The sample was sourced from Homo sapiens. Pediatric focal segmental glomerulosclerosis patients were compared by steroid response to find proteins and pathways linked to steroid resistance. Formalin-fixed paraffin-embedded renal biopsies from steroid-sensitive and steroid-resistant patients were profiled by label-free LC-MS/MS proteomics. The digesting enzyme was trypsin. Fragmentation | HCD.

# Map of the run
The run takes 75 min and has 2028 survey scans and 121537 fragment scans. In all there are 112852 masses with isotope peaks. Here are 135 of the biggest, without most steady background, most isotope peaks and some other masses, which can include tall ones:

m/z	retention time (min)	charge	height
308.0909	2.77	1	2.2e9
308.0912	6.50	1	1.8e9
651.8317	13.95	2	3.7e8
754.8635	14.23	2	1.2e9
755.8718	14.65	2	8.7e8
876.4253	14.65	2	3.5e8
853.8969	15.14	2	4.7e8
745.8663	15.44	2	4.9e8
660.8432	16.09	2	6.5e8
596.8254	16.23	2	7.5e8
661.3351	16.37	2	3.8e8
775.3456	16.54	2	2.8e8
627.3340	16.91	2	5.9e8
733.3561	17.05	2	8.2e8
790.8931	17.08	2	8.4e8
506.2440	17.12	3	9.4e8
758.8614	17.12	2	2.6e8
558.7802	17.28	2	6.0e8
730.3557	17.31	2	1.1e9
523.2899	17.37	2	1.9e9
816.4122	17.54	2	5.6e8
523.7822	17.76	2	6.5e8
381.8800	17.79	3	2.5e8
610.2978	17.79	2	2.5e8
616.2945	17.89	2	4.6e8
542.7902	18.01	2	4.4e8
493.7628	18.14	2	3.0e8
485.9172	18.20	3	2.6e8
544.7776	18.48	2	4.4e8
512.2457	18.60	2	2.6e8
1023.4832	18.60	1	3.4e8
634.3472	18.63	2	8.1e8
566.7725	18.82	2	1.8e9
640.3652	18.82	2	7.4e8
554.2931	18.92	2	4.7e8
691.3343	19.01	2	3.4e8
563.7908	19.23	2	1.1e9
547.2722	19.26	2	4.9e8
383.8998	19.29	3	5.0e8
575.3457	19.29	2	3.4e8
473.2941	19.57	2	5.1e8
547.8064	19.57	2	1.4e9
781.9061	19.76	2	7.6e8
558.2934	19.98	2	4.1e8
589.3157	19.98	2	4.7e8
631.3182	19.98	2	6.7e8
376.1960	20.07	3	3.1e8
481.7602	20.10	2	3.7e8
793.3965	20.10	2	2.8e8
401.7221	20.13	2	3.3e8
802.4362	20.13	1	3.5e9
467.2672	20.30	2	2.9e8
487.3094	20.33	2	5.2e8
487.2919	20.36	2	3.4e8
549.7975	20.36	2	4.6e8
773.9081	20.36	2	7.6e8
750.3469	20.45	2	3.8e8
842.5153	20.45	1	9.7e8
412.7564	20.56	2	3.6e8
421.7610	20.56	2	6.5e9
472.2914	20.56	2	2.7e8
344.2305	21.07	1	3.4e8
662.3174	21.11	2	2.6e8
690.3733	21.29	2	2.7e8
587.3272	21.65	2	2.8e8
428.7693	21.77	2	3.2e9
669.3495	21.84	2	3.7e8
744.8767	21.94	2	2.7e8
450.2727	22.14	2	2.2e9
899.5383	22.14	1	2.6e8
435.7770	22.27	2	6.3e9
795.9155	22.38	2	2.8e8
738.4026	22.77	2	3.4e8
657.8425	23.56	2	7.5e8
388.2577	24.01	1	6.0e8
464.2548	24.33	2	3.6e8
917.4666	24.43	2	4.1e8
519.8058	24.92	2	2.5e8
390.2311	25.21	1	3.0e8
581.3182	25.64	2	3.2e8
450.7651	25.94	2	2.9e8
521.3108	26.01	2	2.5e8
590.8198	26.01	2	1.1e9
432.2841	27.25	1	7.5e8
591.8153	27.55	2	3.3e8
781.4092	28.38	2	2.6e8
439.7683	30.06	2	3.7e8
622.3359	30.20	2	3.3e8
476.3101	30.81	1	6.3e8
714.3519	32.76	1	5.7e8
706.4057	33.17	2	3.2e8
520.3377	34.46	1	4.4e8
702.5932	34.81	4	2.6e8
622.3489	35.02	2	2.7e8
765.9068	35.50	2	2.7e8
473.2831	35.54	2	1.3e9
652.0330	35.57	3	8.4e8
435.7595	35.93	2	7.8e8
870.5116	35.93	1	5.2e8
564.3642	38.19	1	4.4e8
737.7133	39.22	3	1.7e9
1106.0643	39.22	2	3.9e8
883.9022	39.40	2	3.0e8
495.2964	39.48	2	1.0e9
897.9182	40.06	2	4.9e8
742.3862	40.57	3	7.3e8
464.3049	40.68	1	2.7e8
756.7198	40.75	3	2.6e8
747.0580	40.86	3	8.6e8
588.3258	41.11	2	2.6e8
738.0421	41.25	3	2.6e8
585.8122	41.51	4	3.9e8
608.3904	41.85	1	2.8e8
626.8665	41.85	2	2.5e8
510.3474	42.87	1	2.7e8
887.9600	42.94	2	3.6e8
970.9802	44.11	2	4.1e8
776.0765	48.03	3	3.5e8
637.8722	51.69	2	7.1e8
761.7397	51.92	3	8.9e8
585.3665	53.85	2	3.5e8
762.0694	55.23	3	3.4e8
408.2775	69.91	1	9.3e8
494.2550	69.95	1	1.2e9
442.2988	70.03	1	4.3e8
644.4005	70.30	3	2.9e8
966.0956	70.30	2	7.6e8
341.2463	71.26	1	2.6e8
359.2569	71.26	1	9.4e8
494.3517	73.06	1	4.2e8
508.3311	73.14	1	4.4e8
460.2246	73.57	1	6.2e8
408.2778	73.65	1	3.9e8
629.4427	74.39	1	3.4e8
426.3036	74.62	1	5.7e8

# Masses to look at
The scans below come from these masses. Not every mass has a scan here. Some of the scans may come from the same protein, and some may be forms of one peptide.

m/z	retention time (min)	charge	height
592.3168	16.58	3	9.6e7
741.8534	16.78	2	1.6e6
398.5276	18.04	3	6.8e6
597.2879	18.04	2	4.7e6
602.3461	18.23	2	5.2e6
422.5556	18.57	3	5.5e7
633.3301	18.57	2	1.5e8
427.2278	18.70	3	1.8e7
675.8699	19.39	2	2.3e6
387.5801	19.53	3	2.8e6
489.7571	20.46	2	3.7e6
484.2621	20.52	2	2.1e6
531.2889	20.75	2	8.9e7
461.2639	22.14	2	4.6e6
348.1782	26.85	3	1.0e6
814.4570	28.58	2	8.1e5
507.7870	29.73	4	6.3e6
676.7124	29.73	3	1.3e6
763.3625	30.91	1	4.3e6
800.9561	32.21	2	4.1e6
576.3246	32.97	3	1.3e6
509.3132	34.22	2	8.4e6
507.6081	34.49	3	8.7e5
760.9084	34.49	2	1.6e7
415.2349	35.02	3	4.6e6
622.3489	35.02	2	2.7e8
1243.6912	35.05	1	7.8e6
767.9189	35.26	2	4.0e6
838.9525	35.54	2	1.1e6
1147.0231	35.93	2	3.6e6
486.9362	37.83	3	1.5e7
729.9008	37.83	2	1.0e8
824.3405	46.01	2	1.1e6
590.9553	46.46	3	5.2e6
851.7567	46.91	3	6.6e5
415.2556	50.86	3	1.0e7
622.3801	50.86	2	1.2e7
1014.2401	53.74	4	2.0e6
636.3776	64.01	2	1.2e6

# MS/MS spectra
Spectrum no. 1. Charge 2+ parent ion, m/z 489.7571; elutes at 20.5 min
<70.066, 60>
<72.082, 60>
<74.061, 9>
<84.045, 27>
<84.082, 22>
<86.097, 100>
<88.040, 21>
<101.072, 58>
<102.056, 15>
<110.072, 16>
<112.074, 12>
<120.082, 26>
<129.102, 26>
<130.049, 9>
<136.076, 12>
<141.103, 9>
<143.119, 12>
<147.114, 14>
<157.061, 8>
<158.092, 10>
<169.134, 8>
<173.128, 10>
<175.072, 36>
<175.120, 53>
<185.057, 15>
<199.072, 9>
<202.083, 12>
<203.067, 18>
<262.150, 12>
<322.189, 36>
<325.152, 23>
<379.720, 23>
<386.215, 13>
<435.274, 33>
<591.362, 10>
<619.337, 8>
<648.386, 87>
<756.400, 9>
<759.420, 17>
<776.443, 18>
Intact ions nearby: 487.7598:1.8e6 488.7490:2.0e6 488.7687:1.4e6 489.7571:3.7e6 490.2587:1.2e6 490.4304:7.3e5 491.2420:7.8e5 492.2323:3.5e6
Candidate peptides: {"DSQGK[Formyl]LFR": "very likely, 90%"}
From: Fructose-bisphosphate aldolase B (ALDOB, P05062)
Interpreted peaks:
- 86.097: Imm-L/I
- 648.386: y5
- 101.072: Imm-Q
- 175.120: y1
- 322.189: y2
- 175.072: a2
- 435.274: y3
- 84.045: Imm-Q-NH3
- 120.082: Imm-F
- 88.040: a1
- 776.443: y6
- 203.067: b2
- 759.420: y6-NH3
- 185.057: b2-H2O
- 591.362: y4
- 158.092: y1-NH3

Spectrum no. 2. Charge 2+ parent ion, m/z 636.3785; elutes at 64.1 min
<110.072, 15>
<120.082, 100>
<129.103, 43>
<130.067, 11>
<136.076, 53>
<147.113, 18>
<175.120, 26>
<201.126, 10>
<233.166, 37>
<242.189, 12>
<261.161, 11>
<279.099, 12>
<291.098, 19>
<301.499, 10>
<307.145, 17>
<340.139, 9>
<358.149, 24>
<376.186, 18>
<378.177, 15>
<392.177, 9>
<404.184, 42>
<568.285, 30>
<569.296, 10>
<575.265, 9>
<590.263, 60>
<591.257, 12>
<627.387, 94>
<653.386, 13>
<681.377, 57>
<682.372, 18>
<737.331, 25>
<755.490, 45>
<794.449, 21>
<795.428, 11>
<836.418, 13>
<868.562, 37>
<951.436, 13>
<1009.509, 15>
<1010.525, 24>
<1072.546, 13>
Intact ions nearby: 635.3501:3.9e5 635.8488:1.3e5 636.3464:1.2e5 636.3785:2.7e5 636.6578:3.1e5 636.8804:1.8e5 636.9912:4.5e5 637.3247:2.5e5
Candidate peptides: {"[Formyl]-DFLLKPELLR": "likely, 75%"}
From: Spliceosome RNA helicase DDX39B (DDX39B, Q13838) (or a close relative), if the peptide is right
Interpreted peaks:
- 120.082: Imm-F
- 627.387: y5
- 755.490: y6
- 404.184: b3
- 868.562: y7
- 175.120: y1
- 291.098: b2
- 376.186: a3

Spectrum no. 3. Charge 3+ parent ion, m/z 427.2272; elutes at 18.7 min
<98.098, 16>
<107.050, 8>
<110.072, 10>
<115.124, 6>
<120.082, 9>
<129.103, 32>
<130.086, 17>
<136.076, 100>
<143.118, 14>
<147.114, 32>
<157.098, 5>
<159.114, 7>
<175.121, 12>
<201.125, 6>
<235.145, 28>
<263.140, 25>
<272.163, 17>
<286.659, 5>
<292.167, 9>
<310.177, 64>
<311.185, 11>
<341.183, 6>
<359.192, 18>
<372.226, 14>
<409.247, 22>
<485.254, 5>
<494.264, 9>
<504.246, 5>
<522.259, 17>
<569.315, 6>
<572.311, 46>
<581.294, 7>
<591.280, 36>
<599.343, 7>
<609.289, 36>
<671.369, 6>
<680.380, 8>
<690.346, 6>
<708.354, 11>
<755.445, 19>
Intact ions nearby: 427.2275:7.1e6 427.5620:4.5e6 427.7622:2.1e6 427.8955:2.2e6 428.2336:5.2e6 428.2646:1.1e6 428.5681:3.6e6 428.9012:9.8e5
Candidate peptides: {"K[Methyl]ESYSVYVYK": "very likely, 85%"}
From: Histone H2B type 1-D (H2BC5, P58876) (or a close relative)
Interpreted peaks:
- 136.076: Imm-Y
- 310.177: y2
- 572.311: y4
- 591.280: b5-H2O
- 609.289: b5
- 147.114: y1
- 129.103: y1-H2O
- 235.145: int VY-CO
- 263.140: int VY
- 409.247: y3
- 359.192: b3
- 272.163: b2
- 522.259: b4
- 130.086: y1-NH3
- 708.354: b6
- 292.167: y2-H2O
- 494.264: a4
- 581.294: a5
- 341.183: b3-H2O
- 115.124: a1
- 690.346: b6-H2O
- 504.246: b4-H2O
- 286.659: y4^2

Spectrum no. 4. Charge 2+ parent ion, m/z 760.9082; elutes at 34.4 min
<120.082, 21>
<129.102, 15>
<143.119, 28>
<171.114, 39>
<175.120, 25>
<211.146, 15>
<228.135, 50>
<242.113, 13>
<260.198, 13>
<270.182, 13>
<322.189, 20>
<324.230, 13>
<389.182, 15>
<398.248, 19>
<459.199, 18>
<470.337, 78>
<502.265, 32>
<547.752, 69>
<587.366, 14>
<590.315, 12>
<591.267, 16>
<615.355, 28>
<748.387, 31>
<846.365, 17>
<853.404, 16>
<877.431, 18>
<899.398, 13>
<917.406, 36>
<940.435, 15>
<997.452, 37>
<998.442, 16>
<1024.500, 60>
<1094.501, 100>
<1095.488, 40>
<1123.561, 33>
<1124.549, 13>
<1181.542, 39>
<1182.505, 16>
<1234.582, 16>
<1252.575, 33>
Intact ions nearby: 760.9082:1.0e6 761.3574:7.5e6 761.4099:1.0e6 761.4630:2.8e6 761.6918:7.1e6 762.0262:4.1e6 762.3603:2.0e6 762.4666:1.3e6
Candidate peptides: {"AVVQVFEGTSGIDAK": "near certain, 99%"}
From: V-type proton ATPase subunit B, brain isoform (ATP6V1B2, P21281)
Interpreted peaks:
- 1024.500: y10
- 171.114: b2
- 1123.561: y11
- 748.387: y8
- 143.119: a2
- 120.082: Imm-F
- 877.431: y9
- 129.102: y1-H2O
- 270.182: b3
- 590.315: y6

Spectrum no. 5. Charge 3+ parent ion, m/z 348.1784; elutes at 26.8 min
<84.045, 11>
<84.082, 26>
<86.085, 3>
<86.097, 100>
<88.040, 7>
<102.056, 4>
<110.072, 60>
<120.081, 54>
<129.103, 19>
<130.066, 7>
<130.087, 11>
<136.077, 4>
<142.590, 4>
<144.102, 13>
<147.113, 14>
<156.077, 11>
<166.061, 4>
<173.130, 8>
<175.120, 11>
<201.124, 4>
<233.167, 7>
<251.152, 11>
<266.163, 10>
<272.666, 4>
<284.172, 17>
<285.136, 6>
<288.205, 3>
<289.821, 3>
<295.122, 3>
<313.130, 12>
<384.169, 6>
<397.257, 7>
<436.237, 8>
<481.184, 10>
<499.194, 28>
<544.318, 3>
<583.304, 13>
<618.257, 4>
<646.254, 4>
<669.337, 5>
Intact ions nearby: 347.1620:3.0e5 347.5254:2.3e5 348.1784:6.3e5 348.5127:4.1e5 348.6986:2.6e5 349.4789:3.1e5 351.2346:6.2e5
Candidate peptides: {"[Formyl]-FHADFIHK": "very likely, 85%"}
From: Serine hydrolase BPHL (BPHL, Q86WA6)
Interpreted peaks:
- 86.097: Imm-L/I
- 110.072: Imm-H
- 120.081: Imm-F
- 499.194: b4
- 84.082: Imm-K-NH3
- 129.103: y1-H2O
- 284.172: y2
- 147.113: y1
- 313.130: b2
- 130.087: y1-NH3
- 251.152: int IH
- 481.184: b4-H2O
- 266.163: y2-H2O
- 88.040: Imm-D
- 397.257: y3
- 285.136: a2
- 384.169: b3
- 272.666: y4^2
- 142.590: y2^2
- 289.821: y7^3
- 544.318: y4
- 295.122: b2-H2O

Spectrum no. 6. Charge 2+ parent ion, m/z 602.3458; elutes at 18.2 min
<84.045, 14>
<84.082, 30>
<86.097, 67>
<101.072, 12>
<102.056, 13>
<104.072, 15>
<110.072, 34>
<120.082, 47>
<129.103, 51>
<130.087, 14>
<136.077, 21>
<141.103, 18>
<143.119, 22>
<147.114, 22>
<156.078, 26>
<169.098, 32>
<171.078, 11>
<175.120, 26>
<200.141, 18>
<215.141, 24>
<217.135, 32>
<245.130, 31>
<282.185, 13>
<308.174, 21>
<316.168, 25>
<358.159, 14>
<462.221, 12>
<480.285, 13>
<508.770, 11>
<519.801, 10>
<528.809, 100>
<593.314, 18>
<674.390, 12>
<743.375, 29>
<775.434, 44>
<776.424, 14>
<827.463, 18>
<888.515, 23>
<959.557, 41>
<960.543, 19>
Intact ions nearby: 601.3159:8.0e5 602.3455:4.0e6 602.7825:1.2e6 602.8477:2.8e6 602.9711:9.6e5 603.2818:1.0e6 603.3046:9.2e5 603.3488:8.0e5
Candidate peptides: {"FPALTQEQK[Methyl]K": "likely, 65%", "FPALTQE[Methyl]QKK": "long shot, 20%"}
Positional isomers that this scan does not fully resolve.
From: Fructose-bisphosphate aldolase B (ALDOB, P05062)
Interpreted peaks for the leading candidate:
- 528.809: y9^2
- 86.097: Imm-L/I
- 129.103: y1-H2O
- 120.082: Imm-F
- 775.434: y6
- 959.557: y8
- 169.098: int PA
- 217.135: a2
- 245.130: b2
- 84.082: Imm-K-NH3
- 316.168: b3
- 215.141: int LT
- 888.515: y7
- 147.114: y1
- 141.103: int PA-CO
- 84.045: Imm-E-H2O
- 130.087: y1-NH3
- 480.285: y8^2
- 102.056: Imm-E
- 282.185: int PAL
- 101.072: Imm-Q
- 674.390: y5
- 519.801: y9-H2O^2

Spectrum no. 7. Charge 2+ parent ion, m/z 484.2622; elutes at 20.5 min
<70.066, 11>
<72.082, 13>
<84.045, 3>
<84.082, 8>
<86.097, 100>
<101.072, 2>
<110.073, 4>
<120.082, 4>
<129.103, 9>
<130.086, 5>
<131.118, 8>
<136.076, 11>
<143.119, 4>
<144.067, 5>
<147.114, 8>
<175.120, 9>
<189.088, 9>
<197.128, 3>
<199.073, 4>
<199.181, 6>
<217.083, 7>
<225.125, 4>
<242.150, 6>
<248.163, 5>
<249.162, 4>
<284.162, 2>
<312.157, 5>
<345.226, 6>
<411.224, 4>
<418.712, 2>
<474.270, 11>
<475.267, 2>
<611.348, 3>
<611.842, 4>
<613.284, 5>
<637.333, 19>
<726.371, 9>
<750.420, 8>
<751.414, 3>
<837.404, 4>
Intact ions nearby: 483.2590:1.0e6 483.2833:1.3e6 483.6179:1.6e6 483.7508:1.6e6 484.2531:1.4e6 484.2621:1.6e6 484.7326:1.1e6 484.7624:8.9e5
Candidate peptides: {"IQLSDYTK": "near certain, 99%"}
From: Dipeptidyl peptidase 4 (DPP4, P27487)
Interpreted peaks:
- 86.097: Imm-L/I
- 136.076: Imm-Y
- 726.371: y6
- 129.103: y1-H2O
- 147.114: y1
- 84.082: Imm-K-NH3
- 242.150: b2
- 613.284: y5
- 248.163: y2
- 130.086: y1-NH3
- 225.125: b2-NH3
- 411.224: y3
- 837.404: y7-NH3
- 84.045: Imm-Q-NH3
- 418.712: y7-H2O^2
- 101.072: Imm-Q

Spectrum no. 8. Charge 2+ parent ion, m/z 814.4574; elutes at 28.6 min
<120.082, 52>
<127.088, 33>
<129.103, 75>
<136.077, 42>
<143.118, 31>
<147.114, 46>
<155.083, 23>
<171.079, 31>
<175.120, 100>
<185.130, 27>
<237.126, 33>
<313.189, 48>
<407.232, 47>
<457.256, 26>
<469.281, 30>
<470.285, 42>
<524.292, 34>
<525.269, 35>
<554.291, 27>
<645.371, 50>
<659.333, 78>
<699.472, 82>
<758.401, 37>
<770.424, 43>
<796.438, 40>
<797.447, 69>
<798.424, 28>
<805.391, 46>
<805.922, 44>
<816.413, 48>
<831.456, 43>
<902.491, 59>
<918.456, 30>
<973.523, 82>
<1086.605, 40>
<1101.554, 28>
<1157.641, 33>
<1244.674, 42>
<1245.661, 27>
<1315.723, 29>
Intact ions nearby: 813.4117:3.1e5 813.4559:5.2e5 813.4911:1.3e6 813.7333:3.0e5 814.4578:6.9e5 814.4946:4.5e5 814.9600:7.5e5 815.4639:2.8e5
Candidate peptides: {"ALQASALAAWGGKAANK": "near certain, 99%"}
From: Fructose-bisphosphate aldolase B (ALDOB, P05062)
Interpreted peaks:
- 973.523: y10
- 129.103: y1-H2O
- 797.447: b9
- 902.491: y9
- 645.371: y7
- 313.189: b3
- 147.114: y1
- 770.424: y16-NH3^2
- 831.456: y8
- 1244.674: y13
- 1086.605: y11
- 525.269: b6-NH3
- 524.292: b6-H2O
- 1157.641: y12
- 1315.723: y14
- 185.130: b2

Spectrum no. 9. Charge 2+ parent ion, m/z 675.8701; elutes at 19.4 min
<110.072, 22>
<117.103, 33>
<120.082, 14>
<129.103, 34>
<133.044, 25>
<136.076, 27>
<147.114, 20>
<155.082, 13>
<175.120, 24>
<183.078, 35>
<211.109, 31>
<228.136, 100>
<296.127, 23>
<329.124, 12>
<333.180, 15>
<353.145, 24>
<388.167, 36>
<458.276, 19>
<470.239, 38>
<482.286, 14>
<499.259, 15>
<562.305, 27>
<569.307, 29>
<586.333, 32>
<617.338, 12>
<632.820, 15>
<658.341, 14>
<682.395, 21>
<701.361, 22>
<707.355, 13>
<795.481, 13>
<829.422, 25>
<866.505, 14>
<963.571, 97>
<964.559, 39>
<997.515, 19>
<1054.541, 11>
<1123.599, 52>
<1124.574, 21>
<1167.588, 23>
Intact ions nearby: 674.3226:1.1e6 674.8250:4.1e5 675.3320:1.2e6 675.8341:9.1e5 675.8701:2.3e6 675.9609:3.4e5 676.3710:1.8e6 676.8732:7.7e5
Candidate peptides: {"VQC[Carbamidomethyl]PALIVHGEK": "near certain, 99%"}
From: Serine hydrolase BPHL (BPHL, Q86WA6)
Interpreted peaks:
- 228.136: b2
- 963.571: y9
- 1123.599: y10
- 470.239: y4
- 388.167: b3
- 129.103: y1-H2O
- 211.109: b2-NH3
- 569.307: y5
- 562.305: y10^2
- 133.044: Imm-C(cam)
- 110.072: Imm-H
- 682.395: y6
- 147.114: y1
- 333.180: y3
- 482.286: y9^2
- 866.505: y8
- 795.481: y7

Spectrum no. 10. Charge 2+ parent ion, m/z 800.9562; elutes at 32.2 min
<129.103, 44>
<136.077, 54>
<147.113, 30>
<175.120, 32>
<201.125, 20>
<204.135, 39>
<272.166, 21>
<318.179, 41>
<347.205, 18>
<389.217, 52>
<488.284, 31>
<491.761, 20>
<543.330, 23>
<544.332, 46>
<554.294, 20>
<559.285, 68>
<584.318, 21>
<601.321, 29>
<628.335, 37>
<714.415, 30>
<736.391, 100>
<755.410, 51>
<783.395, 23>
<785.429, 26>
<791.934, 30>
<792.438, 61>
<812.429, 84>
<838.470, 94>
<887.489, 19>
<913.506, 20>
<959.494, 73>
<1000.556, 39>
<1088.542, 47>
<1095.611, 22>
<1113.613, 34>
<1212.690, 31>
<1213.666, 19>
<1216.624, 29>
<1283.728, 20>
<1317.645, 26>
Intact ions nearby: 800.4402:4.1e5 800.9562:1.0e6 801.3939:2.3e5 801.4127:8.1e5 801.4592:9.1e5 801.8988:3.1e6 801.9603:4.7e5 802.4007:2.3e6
Candidate peptides: {"KE[Methyl]LSEIAQSIVANGK": "toss-up, 50%", "KELSE[Methyl]IAQSIVANGK": "long shot, 25%", "K[Methyl]ELSEIAQSIVANGK": "long shot, 15%"}
Positional isomers that this scan does not fully resolve.
From: Fructose-bisphosphate aldolase B (ALDOB, P05062)
Interpreted peaks for the leading candidate:
- 792.438: parent-NH3^2
- 389.217: y4
- 129.103: y1-H2O
- 318.179: y3
- 204.135: y2
- 1113.613: b10
- 488.284: y5
- 1212.690: b11
- 147.113: y1
- 714.415: b6
- 601.321: b5
- 1095.611: b10-H2O
- 272.166: b2
- 491.761: b9-H2O^2
- 913.506: b8
- 1283.728: b12
- 887.489: y9

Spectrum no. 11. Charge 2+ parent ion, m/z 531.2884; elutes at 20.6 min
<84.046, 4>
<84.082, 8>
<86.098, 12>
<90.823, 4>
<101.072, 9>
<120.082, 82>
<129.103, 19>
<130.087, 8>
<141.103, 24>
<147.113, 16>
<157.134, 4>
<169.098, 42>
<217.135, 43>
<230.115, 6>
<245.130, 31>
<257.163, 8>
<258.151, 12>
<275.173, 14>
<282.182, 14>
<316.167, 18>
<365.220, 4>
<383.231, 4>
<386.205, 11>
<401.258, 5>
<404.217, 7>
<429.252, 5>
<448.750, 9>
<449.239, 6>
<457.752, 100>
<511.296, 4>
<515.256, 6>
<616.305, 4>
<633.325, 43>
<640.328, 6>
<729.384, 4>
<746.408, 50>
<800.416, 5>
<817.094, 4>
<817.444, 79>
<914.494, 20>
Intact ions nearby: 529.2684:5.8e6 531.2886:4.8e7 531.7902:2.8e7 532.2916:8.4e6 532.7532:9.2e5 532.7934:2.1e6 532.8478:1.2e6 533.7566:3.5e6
Candidate peptides: {"FPALTQEQK": "near certain, 99%"}
From: Fructose-bisphosphate aldolase B (ALDOB, P05062)
Interpreted peaks:
- 457.752: y8^2
- 120.082: Imm-F
- 817.444: y7
- 746.408: y6
- 217.135: a2
- 633.325: y5
- 169.098: int PA
- 245.130: b2
- 141.103: int PA-CO
- 914.494: y8
- 129.103: y1-H2O
- 316.167: b3
- 147.113: y1
- 275.173: y2
- 282.182: int PAL
- 86.098: Imm-L/I
- 386.205: y3-H2O
- 448.750: y8-H2O^2
- 101.072: Imm-Q
- 130.087: y1-NH3
- 257.163: y2-H2O
- 84.082: Imm-K-NH3
- 404.217: y3
- 449.239: y8-NH3^2
- 230.115: int TQ
- 640.328: int PALTQE
- 429.252: b4
- 401.258: a4
- 800.416: y7-NH3
- 84.046: Imm-E-H2O
- 383.231: int PALT
- 729.384: y6-NH3

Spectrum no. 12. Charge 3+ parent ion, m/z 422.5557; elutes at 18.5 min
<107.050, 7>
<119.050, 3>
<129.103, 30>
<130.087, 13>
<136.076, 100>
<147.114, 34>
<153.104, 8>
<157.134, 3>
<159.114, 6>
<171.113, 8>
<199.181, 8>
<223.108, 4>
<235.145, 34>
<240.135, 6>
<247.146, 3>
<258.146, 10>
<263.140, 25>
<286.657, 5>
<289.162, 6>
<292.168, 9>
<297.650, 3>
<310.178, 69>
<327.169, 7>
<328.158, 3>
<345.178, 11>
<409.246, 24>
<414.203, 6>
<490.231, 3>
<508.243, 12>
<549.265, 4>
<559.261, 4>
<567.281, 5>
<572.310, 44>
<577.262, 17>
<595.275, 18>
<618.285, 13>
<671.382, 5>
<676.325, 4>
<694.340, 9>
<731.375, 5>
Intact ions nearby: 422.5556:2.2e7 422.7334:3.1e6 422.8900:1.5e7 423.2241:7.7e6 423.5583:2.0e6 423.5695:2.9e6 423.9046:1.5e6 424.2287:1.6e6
Relative to scan 3, this peptide measures about 14.01 Da lighter. The peaks in common include that scan's y1, y2, y3, y4 and y4^2. Shifted by that mass: scan 3's b2 to 258.146, b3 to 345.178, b4 to 508.243, b5 to 595.275, b6 to 694.340.
Candidate peptides: {"KESYSVYVYK": "near certain, 99%"}
From: Histone H2B type 1-D (H2BC5, P58876) (or a close relative)
Interpreted peaks:
- 136.076: Imm-Y
- 310.178: y2
- 572.310: y4
- 235.145: int VY-CO
- 147.114: y1
- 129.103: y1-H2O
- 263.140: int VY
- 409.246: y3
- 595.275: b5
- 577.262: b5-H2O
- 130.087: y1-NH3
- 508.243: b4
- 345.178: b3
- 258.146: b2
- 694.340: b6
- 292.168: y2-H2O
- 327.169: b3-H2O
- 240.135: b2-H2O
- 286.657: y4^2
- 671.382: y5
- 567.281: a5
- 490.231: b4-H2O

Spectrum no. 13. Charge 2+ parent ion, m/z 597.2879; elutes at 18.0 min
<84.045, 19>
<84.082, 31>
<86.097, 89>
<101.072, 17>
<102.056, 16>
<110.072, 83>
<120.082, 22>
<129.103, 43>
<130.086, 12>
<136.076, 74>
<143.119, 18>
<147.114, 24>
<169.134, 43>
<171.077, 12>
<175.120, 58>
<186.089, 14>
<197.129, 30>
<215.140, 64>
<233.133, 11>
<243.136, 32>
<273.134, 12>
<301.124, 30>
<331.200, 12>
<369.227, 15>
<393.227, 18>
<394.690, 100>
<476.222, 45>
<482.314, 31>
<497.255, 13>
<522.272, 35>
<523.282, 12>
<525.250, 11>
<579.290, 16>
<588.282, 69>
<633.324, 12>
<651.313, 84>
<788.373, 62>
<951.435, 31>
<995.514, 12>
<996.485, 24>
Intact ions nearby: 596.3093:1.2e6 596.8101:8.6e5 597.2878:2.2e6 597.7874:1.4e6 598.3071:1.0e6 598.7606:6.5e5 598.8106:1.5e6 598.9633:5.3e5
Candidate peptides: {"ELYHEEFAR": "near certain, 99%"}
From: Scinderin (SCIN, Q9Y6U3)
Interpreted peaks:
- 394.690: y6^2
- 86.097: Imm-L/I
- 651.313: y5
- 110.072: Imm-H
- 136.076: Imm-Y
- 588.282: parent-H2O^2
- 215.140: a2
- 788.373: y6
- 175.120: y1
- 476.222: y7^2
- 522.272: y4
- 243.136: b2
- 951.435: y7
- 120.082: Imm-F
- 84.045: Imm-E-H2O
- 393.227: y3
- 102.056: a1
- 525.250: b4-H2O

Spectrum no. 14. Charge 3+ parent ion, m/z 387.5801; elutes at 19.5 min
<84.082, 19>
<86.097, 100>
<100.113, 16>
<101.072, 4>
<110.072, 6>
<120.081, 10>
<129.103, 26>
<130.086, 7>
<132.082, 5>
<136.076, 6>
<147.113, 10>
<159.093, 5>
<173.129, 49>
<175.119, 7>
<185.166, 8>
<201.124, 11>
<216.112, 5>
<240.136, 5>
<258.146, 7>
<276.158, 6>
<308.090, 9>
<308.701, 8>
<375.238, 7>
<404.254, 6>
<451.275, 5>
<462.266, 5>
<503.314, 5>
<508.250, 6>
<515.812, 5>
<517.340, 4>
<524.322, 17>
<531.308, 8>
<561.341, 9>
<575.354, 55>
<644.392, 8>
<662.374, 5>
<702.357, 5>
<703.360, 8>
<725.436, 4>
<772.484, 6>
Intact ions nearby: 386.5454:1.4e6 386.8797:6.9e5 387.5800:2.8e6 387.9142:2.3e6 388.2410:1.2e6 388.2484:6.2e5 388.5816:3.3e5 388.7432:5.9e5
Candidate peptides: {"LFRNILKEK": "near certain, 99%"}
From: Fructose-bisphosphate aldolase B (ALDOB, P05062)
Interpreted peaks:
- 86.097: Imm-L/I
- 129.103: y1-H2O
- 84.082: Imm-K-NH3
- 524.322: y8^2
- 120.081: Imm-F
- 147.113: y1
- 644.392: b5
- 531.308: b4
- 258.146: y2-H2O
- 130.086: y1-NH3
- 404.254: y3
- 276.158: y2
- 503.314: a4
- 515.812: y8-NH3^2
- 517.340: y4

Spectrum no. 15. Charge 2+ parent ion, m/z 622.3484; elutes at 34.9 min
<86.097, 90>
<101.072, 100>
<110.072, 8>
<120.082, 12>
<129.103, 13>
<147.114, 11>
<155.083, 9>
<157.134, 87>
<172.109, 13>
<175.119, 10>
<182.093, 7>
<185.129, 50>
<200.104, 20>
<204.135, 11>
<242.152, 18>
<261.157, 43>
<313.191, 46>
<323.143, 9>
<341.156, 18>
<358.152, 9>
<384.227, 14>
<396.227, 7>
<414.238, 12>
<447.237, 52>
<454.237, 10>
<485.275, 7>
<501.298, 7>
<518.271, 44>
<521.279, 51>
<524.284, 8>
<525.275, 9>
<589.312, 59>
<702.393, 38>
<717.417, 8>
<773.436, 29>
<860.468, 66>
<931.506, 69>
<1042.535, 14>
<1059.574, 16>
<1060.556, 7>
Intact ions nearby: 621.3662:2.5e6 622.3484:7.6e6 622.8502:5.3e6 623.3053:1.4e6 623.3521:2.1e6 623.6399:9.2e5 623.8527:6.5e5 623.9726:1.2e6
Compared with scan 8, this peptide measures about 384.22 Da lighter. Shared peaks include scan 8's b2, b3 and y1. Moved by the same mass: scan 8's y7 to 261.157 (y3 here), y8 to 447.237 (y4 here), y9 to 518.271 (y5 here), y10 to 589.312 (y6 here), y11 to 702.393 (y7 here).
Candidate peptides: {"ALQASALAAWGGK": "near certain, 99%"}
From: Fructose-bisphosphate aldolase B (ALDOB, P05062)
Interpreted peaks:
- 101.072: Imm-Q
- 86.097: Imm-L/I
- 157.134: a2
- 931.506: y10
- 860.468: y9
- 589.312: y6
- 447.237: y4
- 521.279: y11-H2O^2
- 185.129: b2
- 313.191: b3
- 518.271: y5
- 261.157: y3
- 702.393: y7
- 773.436: y8
- 200.104: int QA
- 242.152: int LQ
- 1059.574: y11
- 1042.535: y11-NH3
- 384.227: b4
- 172.109: int QA-CO
- 129.103: y1-H2O
- 147.114: y1
- 204.135: y2
- 454.237: b5-NH3
- 525.275: b6-NH3
- 524.284: b6-H2O

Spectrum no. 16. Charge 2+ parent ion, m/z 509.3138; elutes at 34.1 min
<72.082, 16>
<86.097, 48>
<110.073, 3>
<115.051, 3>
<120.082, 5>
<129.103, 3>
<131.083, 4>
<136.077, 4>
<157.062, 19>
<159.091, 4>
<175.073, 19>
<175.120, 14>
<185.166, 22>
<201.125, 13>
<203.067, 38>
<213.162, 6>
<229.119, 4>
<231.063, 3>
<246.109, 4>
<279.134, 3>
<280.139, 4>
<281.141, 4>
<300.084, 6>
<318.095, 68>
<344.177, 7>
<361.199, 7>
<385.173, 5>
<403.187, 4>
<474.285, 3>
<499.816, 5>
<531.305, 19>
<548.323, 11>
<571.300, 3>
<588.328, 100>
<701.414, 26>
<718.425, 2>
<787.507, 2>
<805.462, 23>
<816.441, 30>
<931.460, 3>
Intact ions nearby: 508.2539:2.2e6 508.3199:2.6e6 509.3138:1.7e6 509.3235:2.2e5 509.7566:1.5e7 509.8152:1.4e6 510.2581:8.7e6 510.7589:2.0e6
Candidate peptides: unidentified
Several fragments fit a peptide of similar m/z: SDDLGGLWR, 2+, precursor 509.76. Ions: y1 175.120, b2 203.067, b3 318.095, y2 361.199, y3 474.285, y4 531.305, y5 588.328, y6 701.414, y7 816.441, y8 931.460

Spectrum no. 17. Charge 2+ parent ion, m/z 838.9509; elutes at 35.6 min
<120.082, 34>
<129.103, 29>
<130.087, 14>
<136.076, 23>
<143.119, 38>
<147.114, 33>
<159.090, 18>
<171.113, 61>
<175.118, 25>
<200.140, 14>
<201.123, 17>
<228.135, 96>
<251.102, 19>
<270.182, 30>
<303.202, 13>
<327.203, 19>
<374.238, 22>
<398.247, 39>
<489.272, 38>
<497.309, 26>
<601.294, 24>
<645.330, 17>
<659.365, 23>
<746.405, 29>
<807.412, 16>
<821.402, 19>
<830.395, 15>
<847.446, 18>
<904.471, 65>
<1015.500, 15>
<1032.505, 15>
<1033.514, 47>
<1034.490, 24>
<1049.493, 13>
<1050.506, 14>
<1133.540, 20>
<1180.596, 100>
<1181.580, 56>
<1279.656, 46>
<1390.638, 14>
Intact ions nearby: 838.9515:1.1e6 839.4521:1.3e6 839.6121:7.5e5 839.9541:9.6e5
Compared with scan 4, this peptide measures about 156.09 Da heavier. The peaks in common include scan 4's b2 and b3. Moved by the same mass: scan 4's y6 to 746.405 (y7 here), y8 to 904.471 (y9 here), y9 to 1033.514 (y10 here), y10 to 1180.596 (y11 here), y11 to 1279.656 (y12 here).
Candidate peptides: {"AVVQVFEGTSGIDAK[Formyl]K": "very likely, 90%"}
From: V-type proton ATPase subunit B, brain isoform (ATP6V1B2, P21281)
Interpreted peaks:
- 1180.596: y11
- 228.135: int VQ
- 904.471: y9
- 171.113: b2
- 1033.514: y10
- 1279.656: y12
- 398.247: b4
- 143.119: a2
- 489.272: y4
- 120.082: Imm-F
- 147.114: y1
- 270.182: b3
- 129.103: y1-H2O
- 746.405: y7
- 497.309: b5
- 659.365: y6
- 374.238: y3
- 327.203: int VVQ
- 847.446: y8
- 1015.500: y10-H2O
- 200.140: int VQ-CO
- 130.087: y1-NH3
- 303.202: y2

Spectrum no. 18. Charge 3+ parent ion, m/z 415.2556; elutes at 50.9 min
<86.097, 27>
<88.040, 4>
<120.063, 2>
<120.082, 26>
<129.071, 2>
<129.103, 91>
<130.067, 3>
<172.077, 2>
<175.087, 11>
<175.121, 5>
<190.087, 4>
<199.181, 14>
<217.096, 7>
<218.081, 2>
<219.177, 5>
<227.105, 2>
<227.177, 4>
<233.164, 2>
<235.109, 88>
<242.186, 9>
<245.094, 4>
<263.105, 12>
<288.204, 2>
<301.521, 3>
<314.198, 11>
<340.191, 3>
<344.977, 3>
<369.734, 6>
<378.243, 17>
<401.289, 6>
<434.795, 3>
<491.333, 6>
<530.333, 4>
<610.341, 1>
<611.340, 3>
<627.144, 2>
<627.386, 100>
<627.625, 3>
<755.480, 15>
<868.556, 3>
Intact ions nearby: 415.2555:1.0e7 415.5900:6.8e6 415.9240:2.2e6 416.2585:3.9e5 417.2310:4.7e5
Candidate peptides: {"DFLLKPELLR": "near certain, 99%"}
From: Spliceosome RNA helicase DDX39B (DDX39B, Q13838) (or a close relative)
Interpreted peaks:
- 627.386: y5
- 235.109: a2
- 86.097: Imm-L/I
- 120.082: Imm-F
- 378.243: y6^2
- 755.480: y6
- 199.181: int LL-CO
- 263.105: b2
- 314.198: y5^2
- 242.186: int LK
- 491.333: y8^2
- 401.289: y3
- 369.734: y6-NH3^2
- 175.121: y1
- 88.040: a1
- 530.333: y4
- 245.094: b2-H2O
- 227.177: int LL
- 868.556: y7
- 340.191: int PEL
- 288.204: y2
- 227.105: int PE

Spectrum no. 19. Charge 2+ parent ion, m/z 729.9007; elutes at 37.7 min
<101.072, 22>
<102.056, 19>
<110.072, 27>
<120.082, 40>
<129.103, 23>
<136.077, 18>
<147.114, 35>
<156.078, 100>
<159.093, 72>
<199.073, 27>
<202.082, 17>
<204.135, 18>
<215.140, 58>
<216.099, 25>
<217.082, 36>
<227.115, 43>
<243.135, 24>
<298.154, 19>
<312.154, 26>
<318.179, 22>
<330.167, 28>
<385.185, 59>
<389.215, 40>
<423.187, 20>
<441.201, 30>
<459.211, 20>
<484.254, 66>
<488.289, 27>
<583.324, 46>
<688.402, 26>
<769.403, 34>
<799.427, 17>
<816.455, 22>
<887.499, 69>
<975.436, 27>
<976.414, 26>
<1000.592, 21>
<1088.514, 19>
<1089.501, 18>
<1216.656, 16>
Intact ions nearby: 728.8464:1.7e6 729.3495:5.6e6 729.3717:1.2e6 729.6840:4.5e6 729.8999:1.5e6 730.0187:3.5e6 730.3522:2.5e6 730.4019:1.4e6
Candidate peptides: {"ELSEIAQSIVANGK": "near certain, 99%"}
From: Fructose-bisphosphate aldolase B (ALDOB, P05062)
Interpreted peaks:
- 887.499: y9
- 215.140: a2
- 389.215: y4
- 147.114: y1
- 441.201: b4-H2O
- 330.167: b3
- 488.289: y5
- 688.402: y7
- 312.154: b3-H2O
- 243.135: b2
- 129.103: y1-H2O
- 318.179: y3
- 816.455: y8
- 101.072: Imm-Q
- 1000.592: y10
- 459.211: b4
- 102.056: a1
- 204.135: y2
- 799.427: y8-NH3
- 1216.656: y12

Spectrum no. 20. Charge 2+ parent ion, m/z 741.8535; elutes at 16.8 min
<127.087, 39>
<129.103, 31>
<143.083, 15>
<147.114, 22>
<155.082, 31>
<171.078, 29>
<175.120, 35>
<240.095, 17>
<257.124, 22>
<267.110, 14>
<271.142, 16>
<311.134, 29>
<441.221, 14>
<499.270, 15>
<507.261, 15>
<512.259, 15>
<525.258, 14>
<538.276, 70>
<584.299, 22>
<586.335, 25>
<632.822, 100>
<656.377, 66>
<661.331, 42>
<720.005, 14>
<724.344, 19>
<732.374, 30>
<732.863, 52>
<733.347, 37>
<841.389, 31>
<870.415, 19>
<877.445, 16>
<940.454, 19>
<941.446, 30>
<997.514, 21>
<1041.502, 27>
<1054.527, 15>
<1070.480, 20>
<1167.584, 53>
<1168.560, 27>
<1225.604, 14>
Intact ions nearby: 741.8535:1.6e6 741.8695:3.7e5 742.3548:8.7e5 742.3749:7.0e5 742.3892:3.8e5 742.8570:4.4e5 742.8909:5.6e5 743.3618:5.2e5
Candidate peptides: {"AANK[Formyl]EATQEAFM[Oxidation]K": "very likely, 90%"}
From: Fructose-bisphosphate aldolase B (ALDOB, P05062)
Interpreted peaks:
- 733.347: parent-NH3^2
- 129.103: y1-H2O
- 941.446: y8
- 147.114: y1
- 257.124: b3
- 1070.480: y9
- 870.415: y7
- 240.095: b3-NH3
- 877.445: y8-CH4SO
- 143.083: b2
- 512.259: y4
- 441.221: y3

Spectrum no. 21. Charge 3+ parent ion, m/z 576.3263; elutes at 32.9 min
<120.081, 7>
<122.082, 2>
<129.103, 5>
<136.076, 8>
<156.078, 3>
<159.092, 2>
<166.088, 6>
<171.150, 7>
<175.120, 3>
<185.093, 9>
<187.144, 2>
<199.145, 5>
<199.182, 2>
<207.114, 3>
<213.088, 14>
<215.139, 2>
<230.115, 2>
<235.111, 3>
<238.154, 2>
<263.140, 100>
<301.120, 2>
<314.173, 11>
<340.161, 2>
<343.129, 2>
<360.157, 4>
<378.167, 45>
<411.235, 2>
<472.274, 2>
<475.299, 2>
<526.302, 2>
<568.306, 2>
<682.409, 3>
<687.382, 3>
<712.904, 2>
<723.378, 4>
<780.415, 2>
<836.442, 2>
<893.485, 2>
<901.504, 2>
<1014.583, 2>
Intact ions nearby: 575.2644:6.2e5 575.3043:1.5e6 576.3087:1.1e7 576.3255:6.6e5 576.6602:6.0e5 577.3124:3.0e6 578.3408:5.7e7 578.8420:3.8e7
Candidate peptides: {"YAEIVHLTLPDGTK[Methyl]R": "toss-up, 40%"}
From: V-type proton ATPase subunit B, brain isoform (ATP6V1B2, P21281), if the peptide is right
Interpreted peaks:
- 136.076: Imm-Y
- 682.409: y12^2
- 175.120: y1
- 687.382: y6
- 207.114: a2
- 235.111: b2
- 475.299: y4
- 901.504: y8
- 1014.583: y9
- 238.154: y4^2

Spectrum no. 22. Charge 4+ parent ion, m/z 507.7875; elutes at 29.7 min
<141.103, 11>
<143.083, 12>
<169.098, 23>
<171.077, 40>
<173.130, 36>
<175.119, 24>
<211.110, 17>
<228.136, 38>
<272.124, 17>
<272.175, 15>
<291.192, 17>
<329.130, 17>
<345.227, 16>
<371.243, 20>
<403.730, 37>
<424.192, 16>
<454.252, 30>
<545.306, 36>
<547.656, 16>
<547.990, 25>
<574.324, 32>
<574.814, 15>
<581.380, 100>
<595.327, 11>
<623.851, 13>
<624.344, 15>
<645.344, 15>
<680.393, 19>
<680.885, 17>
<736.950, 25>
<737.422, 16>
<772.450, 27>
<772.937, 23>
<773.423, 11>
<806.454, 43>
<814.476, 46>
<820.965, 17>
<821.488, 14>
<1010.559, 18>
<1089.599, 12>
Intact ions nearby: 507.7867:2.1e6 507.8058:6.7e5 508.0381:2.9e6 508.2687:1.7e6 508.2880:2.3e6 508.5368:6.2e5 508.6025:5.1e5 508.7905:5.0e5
Relative to scan 9, this peptide measures about 677.40 Da heavier. The peaks in common include that scan's b2. Shifted by that mass, divided by the ion's charge: scan 9's y3 to 1010.559 (y9 here), y9^2 to 820.965 (y15^2 here).
Candidate peptides: {"VQC[Carbamidomethyl]PALIVHGEKDPLVPR": "near certain, 99%"}
From: Serine hydrolase BPHL (BPHL, Q86WA6)
Interpreted peaks:
- 581.380: y5
- 228.136: b2
- 574.324: y10^2
- 772.450: y14^2
- 547.990: y15^3 isotope
- 175.119: y1
- 371.243: y3
- 680.393: y12^2
- 1010.559: y9
- 291.192: y5^2
- 211.110: b2-NH3
- 329.130: int C[Carbamidomethyl]PA
- 820.965: y15^2
- 547.656: y15^3
- 272.175: y2
- 623.851: y11^2

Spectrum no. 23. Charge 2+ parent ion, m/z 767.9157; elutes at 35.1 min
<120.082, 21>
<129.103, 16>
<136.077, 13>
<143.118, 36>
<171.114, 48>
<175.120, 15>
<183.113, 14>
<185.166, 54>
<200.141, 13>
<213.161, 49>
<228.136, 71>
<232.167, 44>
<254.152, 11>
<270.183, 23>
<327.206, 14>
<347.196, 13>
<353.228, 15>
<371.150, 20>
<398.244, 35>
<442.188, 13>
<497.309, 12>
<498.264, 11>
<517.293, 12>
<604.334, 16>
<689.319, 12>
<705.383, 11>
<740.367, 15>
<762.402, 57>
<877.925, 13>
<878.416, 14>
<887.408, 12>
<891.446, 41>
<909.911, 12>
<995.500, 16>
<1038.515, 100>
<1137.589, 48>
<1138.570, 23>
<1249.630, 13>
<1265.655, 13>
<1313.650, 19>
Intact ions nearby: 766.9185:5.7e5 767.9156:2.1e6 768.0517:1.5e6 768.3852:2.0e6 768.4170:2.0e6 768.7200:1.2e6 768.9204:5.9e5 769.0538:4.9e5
Candidate peptides: unassigned

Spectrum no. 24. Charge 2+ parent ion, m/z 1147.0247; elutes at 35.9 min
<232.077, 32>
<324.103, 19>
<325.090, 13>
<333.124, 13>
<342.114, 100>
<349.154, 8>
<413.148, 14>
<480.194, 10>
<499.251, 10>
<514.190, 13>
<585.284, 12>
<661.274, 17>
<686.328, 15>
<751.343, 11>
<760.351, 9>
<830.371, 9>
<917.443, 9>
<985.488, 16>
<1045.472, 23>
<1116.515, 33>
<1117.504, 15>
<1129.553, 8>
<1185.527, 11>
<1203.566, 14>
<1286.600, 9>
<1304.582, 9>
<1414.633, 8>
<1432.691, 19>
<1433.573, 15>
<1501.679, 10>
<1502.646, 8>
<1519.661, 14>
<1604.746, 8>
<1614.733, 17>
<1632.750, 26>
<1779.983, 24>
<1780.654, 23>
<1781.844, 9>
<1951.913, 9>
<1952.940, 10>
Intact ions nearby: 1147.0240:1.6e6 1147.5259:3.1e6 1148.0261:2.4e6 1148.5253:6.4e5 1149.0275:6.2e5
Candidate peptides: {"GQYVHTGSSGAASTQSLFTAC[Carbamidomethyl]Y": "near certain, 99%"}
From: Fructose-bisphosphate aldolase B (ALDOB, P05062)
Interpreted peaks:
- 342.114: y2
- 1116.515: b12
- 232.077: int AC[Carbamidomethyl]
- 1632.750: b17
- 1045.472: b11
- 324.103: y2-H2O
- 1614.733: b17-H2O
- 661.274: y5
- 686.328: b6
- 1519.661: b16
- 413.148: y3
- 514.190: y4
- 333.124: int TAC[Carbamidomethyl]
- 585.284: b5
- 751.343: b16-H2O^2
- 1185.527: b13-H2O
- 1501.679: b16-H2O
- 480.194: int FTAC[Carbamidomethyl]
- 1286.600: b14-H2O
- 760.351: b16^2
- 1304.582: b14
- 1951.913: b20
- 830.371: b8
- 1414.633: b15-H2O
- 349.154: b3
- 1502.646: b16-NH3

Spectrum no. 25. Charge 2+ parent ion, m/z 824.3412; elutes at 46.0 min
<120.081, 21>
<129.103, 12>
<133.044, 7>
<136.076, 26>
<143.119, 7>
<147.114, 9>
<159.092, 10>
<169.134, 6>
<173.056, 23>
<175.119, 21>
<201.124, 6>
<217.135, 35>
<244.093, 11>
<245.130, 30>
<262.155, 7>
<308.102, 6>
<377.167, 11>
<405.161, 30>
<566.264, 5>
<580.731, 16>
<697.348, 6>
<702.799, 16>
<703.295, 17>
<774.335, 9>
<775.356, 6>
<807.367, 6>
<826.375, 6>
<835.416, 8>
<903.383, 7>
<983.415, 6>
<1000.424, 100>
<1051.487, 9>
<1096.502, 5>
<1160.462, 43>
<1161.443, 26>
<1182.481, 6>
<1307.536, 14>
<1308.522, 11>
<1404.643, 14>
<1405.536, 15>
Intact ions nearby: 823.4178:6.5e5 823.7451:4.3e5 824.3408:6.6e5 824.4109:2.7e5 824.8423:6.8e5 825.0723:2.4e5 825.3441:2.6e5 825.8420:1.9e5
Candidate peptides: {"DGAPFC[Carbamidomethyl]PEC[Carbamidomethyl]YFER": "near certain, 99%"}
From: Transforming growth factor beta-1-induced transcript 1 protein (TGFB1I1, O43294)
Interpreted peaks:
- 1000.424: y7
- 1160.462: y8
- 217.135: int PF-CO
- 405.161: int PFC[Carbamidomethyl]
- 245.130: int PF
- 136.076: Imm-Y
- 173.056: b2
- 120.081: Imm-F
- 175.119: y1
- 703.295: y10^2 isotope
- 702.799: y10^2
- 580.731: y8^2
- 1307.536: y9
- 244.093: b3
- 774.335: y5
- 133.044: Imm-C(cam)
- 903.383: y6
- 983.415: y7-NH3

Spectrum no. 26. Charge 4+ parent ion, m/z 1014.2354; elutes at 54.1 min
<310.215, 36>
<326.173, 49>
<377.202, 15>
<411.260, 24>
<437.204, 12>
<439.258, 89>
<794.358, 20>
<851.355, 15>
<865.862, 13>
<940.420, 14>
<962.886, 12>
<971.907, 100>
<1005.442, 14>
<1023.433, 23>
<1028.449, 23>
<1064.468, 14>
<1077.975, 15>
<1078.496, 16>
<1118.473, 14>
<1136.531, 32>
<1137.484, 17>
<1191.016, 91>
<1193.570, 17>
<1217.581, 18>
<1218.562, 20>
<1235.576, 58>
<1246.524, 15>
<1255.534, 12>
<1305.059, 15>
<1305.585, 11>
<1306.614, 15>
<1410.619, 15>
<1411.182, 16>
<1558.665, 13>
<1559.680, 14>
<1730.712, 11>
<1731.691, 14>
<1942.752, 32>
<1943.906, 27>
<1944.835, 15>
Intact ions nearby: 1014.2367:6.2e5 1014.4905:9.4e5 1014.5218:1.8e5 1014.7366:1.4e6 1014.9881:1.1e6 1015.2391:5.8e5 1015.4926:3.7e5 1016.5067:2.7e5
Candidate peptides: {"YASIC[Carbamidomethyl]QQN[Deamidated]GLVPIVEPEVIPDGDHDLEHC[Carbamidomethyl]QYVTEK": "likely, 65%"}
From: Fructose-bisphosphate aldolase B (ALDOB, P05062), if the peptide is right
Interpreted peaks:
- 971.907: y16^2
- 1191.016: y20^2
- 1235.576: b11
- 1028.449: y17^2
- 1023.433: b9
- 1218.562: b11-NH3
- 794.358: y20^3
- 1217.581: b11-H2O
- 1305.059: y22^2
- 1246.524: y21-H2O^2
- 1306.614: y10
- 851.355: b7
- 377.202: y3
- 1077.975: y18^2
- 1064.468: y8
- 1559.680: y12 isotope
- 1118.473: b10-H2O
- 940.420: y24^3
- 1558.665: y12
- 865.862: y14^2
- 962.886: y16-H2O^2
- 1255.534: y21^2
- 1730.712: y14

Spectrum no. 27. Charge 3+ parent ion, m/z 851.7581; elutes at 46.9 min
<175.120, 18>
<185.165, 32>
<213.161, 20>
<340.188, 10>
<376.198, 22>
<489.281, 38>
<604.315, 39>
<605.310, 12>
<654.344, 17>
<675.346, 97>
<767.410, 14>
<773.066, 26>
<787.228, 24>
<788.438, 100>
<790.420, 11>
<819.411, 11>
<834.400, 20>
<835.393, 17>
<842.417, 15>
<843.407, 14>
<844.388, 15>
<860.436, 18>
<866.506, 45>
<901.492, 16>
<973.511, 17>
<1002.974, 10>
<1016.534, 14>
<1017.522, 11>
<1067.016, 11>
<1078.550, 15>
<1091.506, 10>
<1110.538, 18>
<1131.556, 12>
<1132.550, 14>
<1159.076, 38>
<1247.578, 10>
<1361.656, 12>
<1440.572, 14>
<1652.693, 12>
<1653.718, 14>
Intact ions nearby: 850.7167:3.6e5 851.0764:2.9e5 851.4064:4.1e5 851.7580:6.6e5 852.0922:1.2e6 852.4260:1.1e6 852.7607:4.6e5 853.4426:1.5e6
Candidate peptides: {"VLGEKPELPDGGDDDDIIADISNR": "very likely, 90%"}
From: Scinderin (SCIN, Q9Y6U3)
Interpreted peaks:
- 788.438: y7
- 675.346: y6
- 866.506: b8
- 604.315: y5
- 489.281: y4
- 185.165: a2
- 376.198: y3
- 213.161: b2
- 175.120: y1
- 654.344: b13^2
- 844.388: y16^2
- 1016.534: y9
- 1131.556: y10
- 340.188: int PEL

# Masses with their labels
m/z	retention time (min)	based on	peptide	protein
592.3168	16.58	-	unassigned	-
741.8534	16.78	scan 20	AANK[Formyl]EATQEAFM[Oxidation]K	ALDOB
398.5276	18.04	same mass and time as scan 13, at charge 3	ELYHEEFAR	SCIN
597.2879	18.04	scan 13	ELYHEEFAR	SCIN
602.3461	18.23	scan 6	FPALTQEQK[Methyl]K (site uncertain)	ALDOB
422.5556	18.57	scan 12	KESYSVYVYK	H2BC5 (or a close relative)
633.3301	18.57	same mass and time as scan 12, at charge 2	KESYSVYVYK	H2BC5 (or a close relative)
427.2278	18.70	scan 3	K[Methyl]ESYSVYVYK	H2BC5 (or a close relative)
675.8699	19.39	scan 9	VQC[Carbamidomethyl]PALIVHGEK	BPHL
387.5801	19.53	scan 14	LFRNILKEK	ALDOB
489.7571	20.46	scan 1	DSQGK[Formyl]LFR	ALDOB
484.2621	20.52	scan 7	IQLSDYTK	DPP4
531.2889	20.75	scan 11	FPALTQEQK	ALDOB
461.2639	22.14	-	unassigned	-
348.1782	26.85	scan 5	[Formyl]-FHADFIHK	BPHL
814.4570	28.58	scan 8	ALQASALAAWGGKAANK	ALDOB
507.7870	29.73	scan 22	VQC[Carbamidomethyl]PALIVHGEKDPLVPR	BPHL
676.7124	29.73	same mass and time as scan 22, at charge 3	VQC[Carbamidomethyl]PALIVHGEKDPLVPR	BPHL
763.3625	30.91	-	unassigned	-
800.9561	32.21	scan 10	KE[Methyl]LSEIAQSIVANGK (site uncertain)	ALDOB
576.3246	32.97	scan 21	YAEIVHLTLPDGTK[Methyl]R (only a guess)	ATP6V1B2, if the peptide is right
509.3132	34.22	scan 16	unassigned	-
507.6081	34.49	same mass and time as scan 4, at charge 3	AVVQVFEGTSGIDAK	ATP6V1B2
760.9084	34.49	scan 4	AVVQVFEGTSGIDAK	ATP6V1B2
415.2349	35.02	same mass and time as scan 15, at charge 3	ALQASALAAWGGK	ALDOB
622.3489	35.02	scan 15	ALQASALAAWGGK	ALDOB
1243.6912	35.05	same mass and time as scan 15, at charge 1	ALQASALAAWGGK	ALDOB
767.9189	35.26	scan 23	unassigned	-
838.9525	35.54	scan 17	AVVQVFEGTSGIDAK[Formyl]K	ATP6V1B2
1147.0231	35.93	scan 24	GQYVHTGSSGAASTQSLFTAC[Carbamidomethyl]Y	ALDOB
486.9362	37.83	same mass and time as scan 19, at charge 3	ELSEIAQSIVANGK	ALDOB
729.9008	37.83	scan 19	ELSEIAQSIVANGK	ALDOB
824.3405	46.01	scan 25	DGAPFC[Carbamidomethyl]PEC[Carbamidomethyl]YFER	TGFB1I1
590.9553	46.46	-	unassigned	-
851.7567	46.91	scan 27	VLGEKPELPDGGDDDDIIADISNR	SCIN
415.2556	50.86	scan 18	DFLLKPELLR	DDX39B (or a close relative)
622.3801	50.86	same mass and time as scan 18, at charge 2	DFLLKPELLR	DDX39B (or a close relative)
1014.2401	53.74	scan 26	YASIC[Carbamidomethyl]QQN[Deamidated]GLVPIVEPEVIPDGDHDLEHC[Carbamidomethyl]QYVTEK (uncertain)	ALDOB, if the peptide is right
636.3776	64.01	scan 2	[Formyl]-DFLLKPELLR (uncertain)	DDX39B (or a close relative), if the peptide is right

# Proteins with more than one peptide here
- Scans 1, 6, 8, 10, 11, 14, 15, 19, 20 and 24: 10 peptides of Fructose-bisphosphate aldolase B (ALDOB, P05062). These scans cover residues 5-28, 88-101, 305-330 and 341-362 of its 364 residues. Scan 26 may belong here too.
- Scans 4 and 17: 2 peptides of V-type proton ATPase subunit B, brain isoform (ATP6V1B2, P21281). These scans cover residues 94-109 of its 511 residues. Scan 21 may belong here too.
- Scans 5, 9 and 22: 3 peptides of Serine hydrolase BPHL (BPHL, Q86WA6). These scans cover residues 232-257 of its 291 residues.
- Scans 13 and 27: 2 peptides of Scinderin (SCIN, Q9Y6U3). These scans cover residues 4-12 and 223-246 of its 715 residues.